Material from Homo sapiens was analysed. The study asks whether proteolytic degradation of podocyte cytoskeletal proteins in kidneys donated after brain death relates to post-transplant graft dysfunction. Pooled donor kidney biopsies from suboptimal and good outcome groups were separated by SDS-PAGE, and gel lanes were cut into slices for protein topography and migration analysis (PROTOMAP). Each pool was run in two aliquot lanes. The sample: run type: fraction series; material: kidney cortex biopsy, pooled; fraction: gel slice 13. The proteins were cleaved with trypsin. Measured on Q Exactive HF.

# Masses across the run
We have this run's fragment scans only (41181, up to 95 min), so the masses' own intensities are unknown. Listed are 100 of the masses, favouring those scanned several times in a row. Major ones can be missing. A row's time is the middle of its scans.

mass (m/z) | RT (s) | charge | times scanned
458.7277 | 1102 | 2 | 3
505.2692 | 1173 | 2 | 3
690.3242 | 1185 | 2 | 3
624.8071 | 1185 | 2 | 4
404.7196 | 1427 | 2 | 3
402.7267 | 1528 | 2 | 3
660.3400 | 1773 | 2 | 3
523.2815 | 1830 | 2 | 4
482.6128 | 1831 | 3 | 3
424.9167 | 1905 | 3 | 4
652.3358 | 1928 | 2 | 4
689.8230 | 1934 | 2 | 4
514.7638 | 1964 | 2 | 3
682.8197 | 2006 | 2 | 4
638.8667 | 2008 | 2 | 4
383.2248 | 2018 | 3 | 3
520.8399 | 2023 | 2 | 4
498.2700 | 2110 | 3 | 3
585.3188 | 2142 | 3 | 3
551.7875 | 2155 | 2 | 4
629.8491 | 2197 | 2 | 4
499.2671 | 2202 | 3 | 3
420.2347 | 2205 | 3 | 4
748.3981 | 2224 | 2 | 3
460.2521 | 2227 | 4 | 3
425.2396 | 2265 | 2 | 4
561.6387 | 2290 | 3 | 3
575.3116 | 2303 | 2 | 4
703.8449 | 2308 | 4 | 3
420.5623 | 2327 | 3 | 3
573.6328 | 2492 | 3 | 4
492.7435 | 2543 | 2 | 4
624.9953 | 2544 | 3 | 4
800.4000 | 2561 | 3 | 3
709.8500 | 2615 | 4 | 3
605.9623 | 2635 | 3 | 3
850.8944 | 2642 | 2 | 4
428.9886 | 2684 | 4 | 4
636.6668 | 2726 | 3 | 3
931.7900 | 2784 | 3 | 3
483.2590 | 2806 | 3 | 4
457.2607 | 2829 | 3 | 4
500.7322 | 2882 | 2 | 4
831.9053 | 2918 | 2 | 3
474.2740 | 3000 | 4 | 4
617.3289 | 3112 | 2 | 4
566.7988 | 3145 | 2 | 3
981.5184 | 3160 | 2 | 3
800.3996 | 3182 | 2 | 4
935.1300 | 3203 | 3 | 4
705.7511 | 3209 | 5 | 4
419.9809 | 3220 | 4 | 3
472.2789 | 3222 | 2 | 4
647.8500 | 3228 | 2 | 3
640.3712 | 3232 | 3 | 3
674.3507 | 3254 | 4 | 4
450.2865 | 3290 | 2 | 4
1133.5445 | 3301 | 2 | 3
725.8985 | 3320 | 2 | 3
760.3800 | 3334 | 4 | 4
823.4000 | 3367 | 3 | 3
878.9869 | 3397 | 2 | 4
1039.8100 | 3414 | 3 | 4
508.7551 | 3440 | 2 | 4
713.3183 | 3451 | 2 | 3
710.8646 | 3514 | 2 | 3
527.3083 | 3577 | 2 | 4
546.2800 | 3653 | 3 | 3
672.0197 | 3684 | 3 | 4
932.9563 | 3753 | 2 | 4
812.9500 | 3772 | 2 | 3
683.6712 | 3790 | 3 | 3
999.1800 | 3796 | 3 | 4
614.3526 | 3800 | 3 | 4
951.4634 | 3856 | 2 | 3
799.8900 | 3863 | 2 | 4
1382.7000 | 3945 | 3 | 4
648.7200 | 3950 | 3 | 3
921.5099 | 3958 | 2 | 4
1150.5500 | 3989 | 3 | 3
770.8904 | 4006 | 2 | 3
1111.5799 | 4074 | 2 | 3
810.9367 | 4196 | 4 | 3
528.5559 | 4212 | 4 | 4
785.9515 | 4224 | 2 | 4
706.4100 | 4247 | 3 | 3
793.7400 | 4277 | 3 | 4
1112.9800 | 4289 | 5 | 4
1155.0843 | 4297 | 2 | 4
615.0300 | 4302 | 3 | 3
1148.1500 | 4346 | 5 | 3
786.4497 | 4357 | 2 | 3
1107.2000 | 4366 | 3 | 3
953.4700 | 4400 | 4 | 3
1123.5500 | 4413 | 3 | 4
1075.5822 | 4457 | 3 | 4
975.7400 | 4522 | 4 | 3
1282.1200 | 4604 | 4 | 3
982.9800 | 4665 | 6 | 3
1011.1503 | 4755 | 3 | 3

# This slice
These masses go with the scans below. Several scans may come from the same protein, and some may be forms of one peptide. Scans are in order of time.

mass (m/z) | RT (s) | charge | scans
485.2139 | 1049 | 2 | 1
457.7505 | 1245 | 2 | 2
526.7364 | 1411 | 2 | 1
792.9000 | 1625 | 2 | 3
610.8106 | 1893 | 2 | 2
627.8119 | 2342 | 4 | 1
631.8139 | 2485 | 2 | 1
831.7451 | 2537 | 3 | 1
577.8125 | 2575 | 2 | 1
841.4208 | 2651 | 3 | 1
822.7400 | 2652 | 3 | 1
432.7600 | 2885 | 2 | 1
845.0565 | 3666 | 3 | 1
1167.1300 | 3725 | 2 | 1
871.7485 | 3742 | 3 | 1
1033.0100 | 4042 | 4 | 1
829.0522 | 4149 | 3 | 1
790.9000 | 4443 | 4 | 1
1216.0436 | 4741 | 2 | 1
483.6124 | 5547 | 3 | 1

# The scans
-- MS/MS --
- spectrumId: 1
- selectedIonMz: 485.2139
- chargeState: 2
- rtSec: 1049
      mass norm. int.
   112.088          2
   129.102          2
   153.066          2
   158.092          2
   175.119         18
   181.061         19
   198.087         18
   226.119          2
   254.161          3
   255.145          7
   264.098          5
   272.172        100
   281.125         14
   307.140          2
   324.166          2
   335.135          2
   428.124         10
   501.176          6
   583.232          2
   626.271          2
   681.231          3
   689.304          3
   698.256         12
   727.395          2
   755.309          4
Candidate peptides:
- HEANMDPR [0.90]
Identified fragments: y1+ (175.119), y2+ (272.172), b5+ (583.232), b6+ (698.256), y1-NH3+ (158.092), y2-H2O+ (254.161), y2-NH3+ (255.145), b6-NH3+ (681.231), imm(R-NH3) (112.088)

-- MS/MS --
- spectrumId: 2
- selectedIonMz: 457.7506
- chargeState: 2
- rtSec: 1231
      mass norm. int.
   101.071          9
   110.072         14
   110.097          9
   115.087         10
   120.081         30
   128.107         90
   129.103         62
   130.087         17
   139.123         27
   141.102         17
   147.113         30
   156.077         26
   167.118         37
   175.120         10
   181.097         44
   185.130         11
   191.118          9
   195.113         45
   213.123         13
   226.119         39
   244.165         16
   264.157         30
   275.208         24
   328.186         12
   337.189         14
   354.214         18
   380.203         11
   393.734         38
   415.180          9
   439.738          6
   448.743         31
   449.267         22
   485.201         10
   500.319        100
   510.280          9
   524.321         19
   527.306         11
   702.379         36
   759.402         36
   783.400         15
Candidate peptides:
- [+42.0106]-LGSDPQKK [0.80]
- something unlisted [0.20]
Identified fragments: y1+ (147.113), y2+ (275.208), y4+ (500.319), y6+ (702.379), y7+ (759.402), y7++ (380.203), b2+ (213.123), b4+ (415.180), y1-H2O+ (129.103), y1-NH3+ (130.087), b2-H2O+ (195.113), a1+ (128.107), a2+ (185.130), parent-H2O++ (448.743), internal PQ (226.119), internal PQK (354.214), imm(Q) (101.071)

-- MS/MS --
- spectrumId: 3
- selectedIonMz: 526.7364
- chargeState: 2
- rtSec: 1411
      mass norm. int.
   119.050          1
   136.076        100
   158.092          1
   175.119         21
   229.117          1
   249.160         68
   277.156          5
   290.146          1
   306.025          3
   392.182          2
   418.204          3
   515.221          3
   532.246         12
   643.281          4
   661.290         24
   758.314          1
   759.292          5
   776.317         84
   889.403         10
Candidate peptides:
- YIDENQDR [0.99]
Identified fragments: y1+ (175.119), y2+ (290.146), y3+ (418.204), y4+ (532.246), y5+ (661.290), y6+ (776.317), y7+ (889.403), b2+ (277.156), b3+ (392.182), y1-NH3+ (158.092), y4-NH3+ (515.221), y5-H2O+ (643.281), y6-H2O+ (758.314), y6-NH3+ (759.292), a2+ (249.160), internal ID (229.117), imm(Y) (136.076)

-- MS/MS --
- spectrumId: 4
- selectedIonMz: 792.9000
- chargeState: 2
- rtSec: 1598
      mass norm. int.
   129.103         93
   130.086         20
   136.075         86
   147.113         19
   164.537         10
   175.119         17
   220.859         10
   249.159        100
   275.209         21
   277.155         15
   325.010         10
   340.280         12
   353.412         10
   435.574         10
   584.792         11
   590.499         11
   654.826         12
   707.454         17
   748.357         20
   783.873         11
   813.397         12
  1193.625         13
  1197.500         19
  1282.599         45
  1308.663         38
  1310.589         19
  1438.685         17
Against scan 3, the neutral mass is about 532.33 Da heavier. Recurring here: that scan's b2+. Moved by the same mass: scan 3's y1+ to 707.454 (y5+ here), y5+ to 1193.625 (y9+ here), y6+ to 1308.663 (y10+ here).
Candidate peptides:
- YIDENQDRYIKK [0.90]
Identified fragments: y1+ (147.113), y2+ (275.209), y5+ (707.454), y9+ (1193.625), y10+ (1308.663), y10++ (654.826), b2+ (277.155), b9+ (1197.500), b10+ (1310.589), b11+ (1438.685), y1-H2O+ (129.103), y1-NH3+ (130.086), a2+ (249.159), a10+ (1282.599), imm(Y) (136.075)

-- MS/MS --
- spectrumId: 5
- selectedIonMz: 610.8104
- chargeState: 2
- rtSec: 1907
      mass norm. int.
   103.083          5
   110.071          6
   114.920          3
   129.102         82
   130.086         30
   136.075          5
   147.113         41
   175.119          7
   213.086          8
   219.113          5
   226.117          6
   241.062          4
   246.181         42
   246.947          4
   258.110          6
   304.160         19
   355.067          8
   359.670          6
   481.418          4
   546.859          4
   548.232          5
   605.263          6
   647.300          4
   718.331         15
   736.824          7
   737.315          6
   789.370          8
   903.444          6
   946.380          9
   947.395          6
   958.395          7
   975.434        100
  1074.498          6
Candidate peptides:
- RMMEVAAADVK [0.99]
Identified fragments: y1+ (147.113), y2+ (246.181), b4+ (548.232), b5+ (647.300), b6+ (718.331), b6++ (359.670), b7+ (789.370), b9+ (975.434), b10+ (1074.498), y1-H2O+ (129.102), y1-NH3+ (130.086), b9-NH3+ (958.395), internal AAD (258.110)

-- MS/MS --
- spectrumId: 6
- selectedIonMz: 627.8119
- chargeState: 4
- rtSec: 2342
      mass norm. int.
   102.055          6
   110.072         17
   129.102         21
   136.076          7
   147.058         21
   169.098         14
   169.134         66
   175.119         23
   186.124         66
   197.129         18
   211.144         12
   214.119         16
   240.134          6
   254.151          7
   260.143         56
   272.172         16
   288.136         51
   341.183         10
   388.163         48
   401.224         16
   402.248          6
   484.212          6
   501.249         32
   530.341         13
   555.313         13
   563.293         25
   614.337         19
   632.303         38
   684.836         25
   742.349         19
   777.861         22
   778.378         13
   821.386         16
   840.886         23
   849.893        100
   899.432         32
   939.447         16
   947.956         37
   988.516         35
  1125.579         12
Candidate peptides:
- [+43.0058]-NVMLLPVGSADDGAHSQNEKLNR [0.35]
- something unlisted [0.65]
Identified fragments: y1+ (175.119), y3+ (402.248), y4+ (530.341), y8+ (988.516), y9+ (1125.579), y9++ (563.293), y12++ (684.836), y13++ (742.349), y14++ (777.861), y15++ (821.386), y16++ (849.893), y17++ (899.432), y18++ (947.956), y18+++ (632.303), b3+ (388.163), b4+ (501.249), b5+ (614.337), y16-H2O++ (840.886), y18-NH3++ (939.447), internal PV-CO (169.134), internal PV (197.129), internal LP (211.144), internal PVG (254.151), internal PVGS (341.183), imm(E) (102.055), imm(H) (110.072)

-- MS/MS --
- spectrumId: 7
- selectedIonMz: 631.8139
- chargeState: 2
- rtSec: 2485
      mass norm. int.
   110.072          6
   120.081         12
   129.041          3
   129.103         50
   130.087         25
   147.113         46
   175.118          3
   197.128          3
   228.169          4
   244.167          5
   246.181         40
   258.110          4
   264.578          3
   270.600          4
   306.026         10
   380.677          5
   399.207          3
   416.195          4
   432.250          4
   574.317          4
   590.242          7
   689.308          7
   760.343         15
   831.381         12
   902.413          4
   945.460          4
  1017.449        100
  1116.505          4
Candidate peptides:
- [+42.0106]-RMMEVAAADVK [0.45]
- something unlisted [0.55]
Identified fragments: y1+ (147.113), y2+ (246.181), y4+ (432.250), y6+ (574.317), b4+ (590.242), b5+ (689.308), b6+ (760.343), b6++ (380.677), b7+ (831.381), b7++ (416.195), b8+ (902.413), b9+ (1017.449), b10+ (1116.505), y1-H2O+ (129.103), y1-NH3+ (130.087), y2-H2O+ (228.169), internal AAD (258.110)

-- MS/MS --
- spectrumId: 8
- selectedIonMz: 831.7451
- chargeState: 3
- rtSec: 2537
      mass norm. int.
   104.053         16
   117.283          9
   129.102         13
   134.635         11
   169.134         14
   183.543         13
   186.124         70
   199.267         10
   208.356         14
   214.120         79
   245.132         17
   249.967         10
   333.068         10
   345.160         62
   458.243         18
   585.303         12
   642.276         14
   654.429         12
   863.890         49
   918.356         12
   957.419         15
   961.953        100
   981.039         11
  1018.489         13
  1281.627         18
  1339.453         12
Candidate peptides:
- NVMLLPVGSADDGAHS[+27.9949]QNEKLNR [0.30]
- something unlisted [0.70]
Identified fragments: y11+ (1281.627), y16++ (863.890), y18++ (961.953), y19++ (1018.489), b2+ (214.120), b3+ (345.160), b4+ (458.243), a2+ (186.124), internal ML (245.132), imm(M) (104.053)

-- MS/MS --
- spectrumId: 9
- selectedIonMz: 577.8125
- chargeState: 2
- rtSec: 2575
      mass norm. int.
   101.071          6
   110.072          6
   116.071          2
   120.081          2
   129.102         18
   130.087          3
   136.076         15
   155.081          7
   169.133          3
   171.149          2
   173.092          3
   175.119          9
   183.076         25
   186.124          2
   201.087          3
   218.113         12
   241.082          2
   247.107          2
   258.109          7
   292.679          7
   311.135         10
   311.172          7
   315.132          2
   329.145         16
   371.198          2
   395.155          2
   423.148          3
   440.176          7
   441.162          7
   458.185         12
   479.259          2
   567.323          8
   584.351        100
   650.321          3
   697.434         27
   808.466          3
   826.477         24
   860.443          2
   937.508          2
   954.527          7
Candidate peptides:
- [+42.0106]-TGQEIPVNVR [0.80]
- something unlisted [0.20]
Identified fragments: y1+ (175.119), y5+ (584.351), y5++ (292.679), y6+ (697.434), y7+ (826.477), y8+ (954.527), b2+ (201.087), b3+ (329.145), b4+ (458.185), y5-NH3+ (567.323), y7-H2O+ (808.466), y8-NH3+ (937.508), b2-H2O+ (183.076), b3-H2O+ (311.135), b4-H2O+ (440.176), b4-NH3+ (441.162), a1+ (116.071), a2+ (173.092), internal QE (258.109), internal PVN (311.172), internal GQE (315.132), imm(Q) (101.071)

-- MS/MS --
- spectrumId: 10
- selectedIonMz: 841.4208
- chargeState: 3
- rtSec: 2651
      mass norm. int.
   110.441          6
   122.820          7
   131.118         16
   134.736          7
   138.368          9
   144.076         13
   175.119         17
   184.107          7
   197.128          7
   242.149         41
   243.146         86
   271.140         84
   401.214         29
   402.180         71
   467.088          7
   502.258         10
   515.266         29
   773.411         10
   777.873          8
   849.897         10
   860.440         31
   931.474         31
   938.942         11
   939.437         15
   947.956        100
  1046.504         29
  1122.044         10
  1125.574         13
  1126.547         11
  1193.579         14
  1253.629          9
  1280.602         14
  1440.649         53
Candidate peptides:
- [+57.0215]-NVMLLPVGSADDGAHSQNEKLNR [0.35]
- something unlisted [0.65]
Identified fragments: y1+ (175.119), y6+ (773.411), y9+ (1125.574), y11+ (1253.629), y14++ (777.873), y16++ (849.897), y18++ (947.956), y21++ (1126.547), b2+ (271.140), b3+ (402.180), b4+ (515.266), y18-H2O++ (938.942), y18-NH3++ (939.437), a1+ (144.076), a2+ (243.146), internal PV (197.128)

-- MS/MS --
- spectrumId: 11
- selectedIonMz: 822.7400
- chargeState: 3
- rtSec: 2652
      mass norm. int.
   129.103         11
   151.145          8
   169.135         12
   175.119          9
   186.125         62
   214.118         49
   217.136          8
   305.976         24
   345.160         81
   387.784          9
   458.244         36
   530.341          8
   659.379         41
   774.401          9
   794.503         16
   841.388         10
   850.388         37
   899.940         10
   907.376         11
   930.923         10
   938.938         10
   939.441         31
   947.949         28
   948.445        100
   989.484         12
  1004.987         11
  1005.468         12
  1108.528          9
Candidate peptides:
- NVMLLPVGSADDGAHSQN[+0.9840]EKLNR [0.80]
- something unlisted [0.20]
Identified fragments: y1+ (175.119), y4+ (530.341), y5+ (659.379), y6+ (774.401), y16++ (850.388), y18++ (948.445), y19++ (1004.987), b2+ (214.118), b3+ (345.160), b4+ (458.244), y16-H2O++ (841.388), y18-H2O++ (939.441), a2+ (186.125)

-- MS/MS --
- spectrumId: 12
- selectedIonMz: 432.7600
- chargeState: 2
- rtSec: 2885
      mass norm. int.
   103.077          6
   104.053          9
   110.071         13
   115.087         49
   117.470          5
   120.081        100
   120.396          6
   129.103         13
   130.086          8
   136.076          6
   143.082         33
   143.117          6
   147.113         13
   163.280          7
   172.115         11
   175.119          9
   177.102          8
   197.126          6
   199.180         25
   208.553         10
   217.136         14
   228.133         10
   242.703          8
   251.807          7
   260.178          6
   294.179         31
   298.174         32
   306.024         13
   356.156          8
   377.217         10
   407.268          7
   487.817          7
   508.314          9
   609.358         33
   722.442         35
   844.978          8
Candidate peptides:
- AALTTLFK [0.90]
Identified fragments: y1+ (147.113), y2+ (294.179), y3+ (407.268), y4+ (508.314), y5+ (609.358), y6+ (722.442), b2+ (143.082), y1-H2O+ (129.103), y1-NH3+ (130.086), a2+ (115.087), imm(F) (120.081)

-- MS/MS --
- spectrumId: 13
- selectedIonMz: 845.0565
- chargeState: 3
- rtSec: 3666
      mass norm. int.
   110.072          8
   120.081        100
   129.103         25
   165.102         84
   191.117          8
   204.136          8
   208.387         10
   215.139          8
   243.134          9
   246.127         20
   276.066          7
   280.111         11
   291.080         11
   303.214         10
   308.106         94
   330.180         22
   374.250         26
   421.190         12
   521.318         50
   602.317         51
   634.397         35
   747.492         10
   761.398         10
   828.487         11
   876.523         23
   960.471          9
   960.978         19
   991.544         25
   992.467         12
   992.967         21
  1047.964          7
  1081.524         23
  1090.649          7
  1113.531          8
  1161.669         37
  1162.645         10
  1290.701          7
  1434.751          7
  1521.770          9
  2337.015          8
Candidate peptides:
- FC[+57.0215]LEGM[+15.9949]EESGSEGLDELIFARK [0.99]
Identified fragments: y2+ (303.214), y3+ (374.250), y4+ (521.318), y5+ (634.397), y6+ (747.492), y7+ (876.523), y8+ (991.544), y10+ (1161.669), y11+ (1290.701), y13+ (1434.751), y14+ (1521.770), y14++ (761.398), y18++ (992.467), y20++ (1113.531), b2+ (308.106), b3+ (421.190), y1-H2O+ (129.103), y18-CH4SO++ (960.471), y20-CH4SO++ (1081.524), a2+ (280.111), internal LE-CO (215.139), internal LE (243.134), imm(F) (120.081), y18-CH4SO++ M+1 (960.978), y18++ M+1 (992.967)

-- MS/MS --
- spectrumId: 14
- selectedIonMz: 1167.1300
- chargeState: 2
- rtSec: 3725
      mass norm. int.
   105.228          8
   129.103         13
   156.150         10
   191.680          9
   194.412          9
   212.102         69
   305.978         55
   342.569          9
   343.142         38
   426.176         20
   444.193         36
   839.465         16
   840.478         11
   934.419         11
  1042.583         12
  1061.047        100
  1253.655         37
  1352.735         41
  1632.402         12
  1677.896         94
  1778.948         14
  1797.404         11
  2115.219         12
Candidate peptides:
- LVPNMTPEVVGEQVTSYLTKK [0.90]
Identified fragments: y7+ (840.478), y11+ (1253.655), y12+ (1352.735), y15+ (1677.896), y16+ (1778.948), y19++ (1061.047), y1-H2O+ (129.103), internal PN (212.102), internal PNM (343.142), internal PNMT (444.193)

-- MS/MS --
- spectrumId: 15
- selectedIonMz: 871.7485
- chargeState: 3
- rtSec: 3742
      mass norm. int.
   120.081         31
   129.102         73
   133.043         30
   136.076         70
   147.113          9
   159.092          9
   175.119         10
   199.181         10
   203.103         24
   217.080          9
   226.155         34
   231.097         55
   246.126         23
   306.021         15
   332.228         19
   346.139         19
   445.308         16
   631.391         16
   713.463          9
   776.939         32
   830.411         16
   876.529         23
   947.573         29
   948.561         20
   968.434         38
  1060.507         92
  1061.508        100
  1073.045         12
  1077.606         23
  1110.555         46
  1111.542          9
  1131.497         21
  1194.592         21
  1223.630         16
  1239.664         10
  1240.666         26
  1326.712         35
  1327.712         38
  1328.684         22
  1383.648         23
Candidate peptides:
- DTFFKDVDYVC[+57.0215]ISDNYWLGKK [0.99]
Identified fragments: y1+ (147.113), y3+ (332.228), y4+ (445.308), y5+ (631.391), y9+ (1110.555), y10+ (1223.630), y11+ (1383.648), b2+ (217.080), b8+ (968.434), b9+ (1131.497), y1-H2O+ (129.102), b3-H2O+ (346.139), imm(F) (120.081), imm(C(cam)) (133.043), imm(Y) (136.076), imm(W) (159.092)
Likely interfering peptide: TEISFRPNDPKSYEAYVLNIVR [z=3] - y1+ (175.119), b2+ (231.097), y6+ (713.463), y7+ (876.529), b9+ (1060.507), y10+ (1239.664)

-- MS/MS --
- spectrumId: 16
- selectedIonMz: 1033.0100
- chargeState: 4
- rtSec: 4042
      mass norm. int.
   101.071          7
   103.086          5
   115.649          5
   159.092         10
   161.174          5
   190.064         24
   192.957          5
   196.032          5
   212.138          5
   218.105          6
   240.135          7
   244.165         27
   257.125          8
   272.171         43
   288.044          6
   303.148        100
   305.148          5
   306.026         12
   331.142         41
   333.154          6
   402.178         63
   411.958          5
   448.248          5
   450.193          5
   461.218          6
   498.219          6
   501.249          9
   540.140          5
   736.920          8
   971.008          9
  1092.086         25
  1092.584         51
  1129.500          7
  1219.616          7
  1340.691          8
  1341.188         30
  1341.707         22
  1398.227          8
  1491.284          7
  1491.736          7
Candidate peptides: no reliable match

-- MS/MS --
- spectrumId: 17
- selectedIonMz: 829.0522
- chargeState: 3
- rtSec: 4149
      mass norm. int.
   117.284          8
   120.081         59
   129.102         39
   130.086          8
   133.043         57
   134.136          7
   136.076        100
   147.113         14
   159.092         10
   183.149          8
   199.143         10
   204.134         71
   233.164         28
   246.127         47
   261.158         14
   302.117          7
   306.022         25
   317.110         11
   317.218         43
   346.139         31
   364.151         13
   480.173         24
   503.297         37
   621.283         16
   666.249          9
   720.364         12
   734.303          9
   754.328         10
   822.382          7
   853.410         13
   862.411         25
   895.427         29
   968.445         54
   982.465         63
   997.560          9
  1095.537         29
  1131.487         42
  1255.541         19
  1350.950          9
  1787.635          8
Against scan 15, this peptide measures about 128.09 Da lighter. Shared peaks include scan 15's b8+, b9+ and y1+. Moved by the same mass: that scan's y3+ to 204.134 (y2+ here), y4+ to 317.218 (y3+ here), y5+ to 503.297 (y4+ here), y9+ to 982.465 (y8+ here), y10+ to 1095.537 (y9+ here).
Candidate peptides:
- DTFFKDVDYVC[+57.0215]ISDNYWLGK [0.99]
Identified fragments: y1+ (147.113), y2+ (204.134), y3+ (317.218), y4+ (503.297), y7+ (895.427), y8+ (982.465), y9+ (1095.537), b3+ (364.151), b7+ (853.410), b8+ (968.445), b9+ (1131.487), y1-H2O+ (129.102), y1-NH3+ (130.086), b3-H2O+ (346.139), internal SDN (317.110), internal SDNY (480.173), imm(F) (120.081), imm(C(cam)) (133.043), imm(Y) (136.076), imm(W) (159.092)

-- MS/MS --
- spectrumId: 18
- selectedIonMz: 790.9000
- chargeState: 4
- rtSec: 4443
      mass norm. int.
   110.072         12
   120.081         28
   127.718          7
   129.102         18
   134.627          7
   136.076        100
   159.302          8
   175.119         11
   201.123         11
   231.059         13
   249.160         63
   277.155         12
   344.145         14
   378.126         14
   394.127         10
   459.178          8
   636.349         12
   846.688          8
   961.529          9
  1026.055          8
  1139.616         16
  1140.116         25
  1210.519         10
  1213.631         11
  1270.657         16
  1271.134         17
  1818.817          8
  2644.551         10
Candidate peptides:
- LYDDIDFDIEEFAKDVGAQ[+0.9840]ILLHSHKK [0.65]
- LYDDIDFDIEEFAKDVGAQILLHSHKK isolated at M+1 [0.10]
- something unlisted [0.25]
A deamidated peptide is hard to tell from a heavier isotope of the unmodified one.
Identified fragments (top candidate): y5+ (636.349), y17++ (961.529), y18++ (1026.055), y20++ (1140.116), y21++ (1213.631), y22++ (1271.134), b2+ (277.155), y1-H2O+ (129.102), a2+ (249.160), internal DD (231.059), internal DDI (344.145), internal YDD (394.127), imm(H) (110.072), imm(F) (120.081), imm(Y) (136.076)

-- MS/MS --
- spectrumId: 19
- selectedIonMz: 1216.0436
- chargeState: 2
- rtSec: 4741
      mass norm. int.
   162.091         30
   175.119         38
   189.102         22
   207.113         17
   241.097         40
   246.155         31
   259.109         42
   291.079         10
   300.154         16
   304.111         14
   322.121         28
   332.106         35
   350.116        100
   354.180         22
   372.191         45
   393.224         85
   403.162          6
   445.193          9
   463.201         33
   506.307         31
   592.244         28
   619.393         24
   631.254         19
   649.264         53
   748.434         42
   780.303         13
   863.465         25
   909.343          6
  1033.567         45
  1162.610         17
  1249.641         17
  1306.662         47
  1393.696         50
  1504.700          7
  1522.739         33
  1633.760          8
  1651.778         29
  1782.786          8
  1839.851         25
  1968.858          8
Candidate peptides:
- [+42.0106]-FC[+57.0215]LEGMEESGSEGLDELIFAR [0.85]
- something unlisted [0.15]
Identified fragments: y1+ (175.119), y2+ (246.155), y3+ (393.224), y4+ (506.307), y5+ (619.393), y6+ (748.434), y7+ (863.465), y9+ (1033.567), y10+ (1162.610), y11+ (1249.641), y12+ (1306.662), y13+ (1393.696), y14+ (1522.739), y15+ (1651.778), y17+ (1839.851), b2+ (350.116), b3+ (463.201), b4+ (592.244), b5+ (649.264), b6+ (780.303), b7+ (909.343), y15-H2O+ (1633.760), b2-H2O+ (332.106), b3-H2O+ (445.193), b5-H2O+ (631.254), a1+ (162.091), a2+ (322.121), internal LEG (300.154), internal C[+57.0215]LE (403.162)

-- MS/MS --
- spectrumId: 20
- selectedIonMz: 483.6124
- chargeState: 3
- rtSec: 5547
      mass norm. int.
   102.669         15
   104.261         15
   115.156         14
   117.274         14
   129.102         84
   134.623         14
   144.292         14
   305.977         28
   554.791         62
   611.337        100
Candidate peptides:
- KVLSWPFLM[+15.9949]RR [0.60]
- something unlisted [0.40]
Identified fragments: y8++ (554.791), y9++ (611.337)

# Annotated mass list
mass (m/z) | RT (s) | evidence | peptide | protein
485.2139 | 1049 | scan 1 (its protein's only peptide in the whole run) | HEANMDPR | ARMCX4 (rests on one peptide)
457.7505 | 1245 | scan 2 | [+42.0106]-LGSDPQKK (uncertain) | CNDP2, if the peptide is right
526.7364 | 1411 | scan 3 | YIDENQDR | CNDP2
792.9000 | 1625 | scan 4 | YIDENQDRYIKK | CNDP2
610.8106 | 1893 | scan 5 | RMMEVAAADVK | CNDP2
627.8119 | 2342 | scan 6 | [+43.0058]-NVMLLPVGSADDGAHSQNEKLNR (only a guess) | CNDP2, if the peptide is right
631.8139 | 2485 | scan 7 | [+42.0106]-RMMEVAAADVK (only a guess) | CNDP2, if the peptide is right
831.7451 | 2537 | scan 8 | NVMLLPVGSADDGAHS[+27.9949]QNEKLNR (only a guess) | CNDP2, if the peptide is right
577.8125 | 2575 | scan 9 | [+42.0106]-TGQEIPVNVR (uncertain) | CNDP2, if the peptide is right
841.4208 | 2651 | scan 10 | [+57.0215]-NVMLLPVGSADDGAHSQNEKLNR (only a guess) | CNDP2, if the peptide is right
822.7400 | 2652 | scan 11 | NVMLLPVGSADDGAHSQN[+0.9840]EKLNR (uncertain) | CNDP2, if the peptide is right
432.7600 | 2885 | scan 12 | AALTTLFK | CNDP2
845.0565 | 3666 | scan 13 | FC[+57.0215]LEGM[+15.9949]EESGSEGLDELIFARK | CNDP2
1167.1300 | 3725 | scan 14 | LVPNMTPEVVGEQVTSYLTKK | CNDP2
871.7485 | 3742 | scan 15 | DTFFKDVDYVC[+57.0215]ISDNYWLGKK | CNDP2
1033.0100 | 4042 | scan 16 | unassigned | -
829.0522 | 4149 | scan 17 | DTFFKDVDYVC[+57.0215]ISDNYWLGK | CNDP2
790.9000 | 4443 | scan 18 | LYDDIDFDIEEFAKDVGAQ[+0.9840]ILLHSHKK (uncertain) | CNDP2, if the peptide is right
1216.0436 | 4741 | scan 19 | [+42.0106]-FC[+57.0215]LEGMEESGSEGLDELIFAR | CNDP2
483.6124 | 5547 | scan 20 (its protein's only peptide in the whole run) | KVLSWPFLM[+15.9949]RR (uncertain) | TAGAP, if the peptide is right (rests on one peptide)

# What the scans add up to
- Scans 3, 4, 5, 12, 13, 14, 15, 17 and 19: 9 peptides of Cytosolic non-specific dipeptidase (CNDP2, Q96KP4). These scans cover residues 2-21, 43-53, 160-202 and 344-364 of its 475 residues. Scans 2, 6, 7, 8, 9, 10, 11 and 18 may belong here too.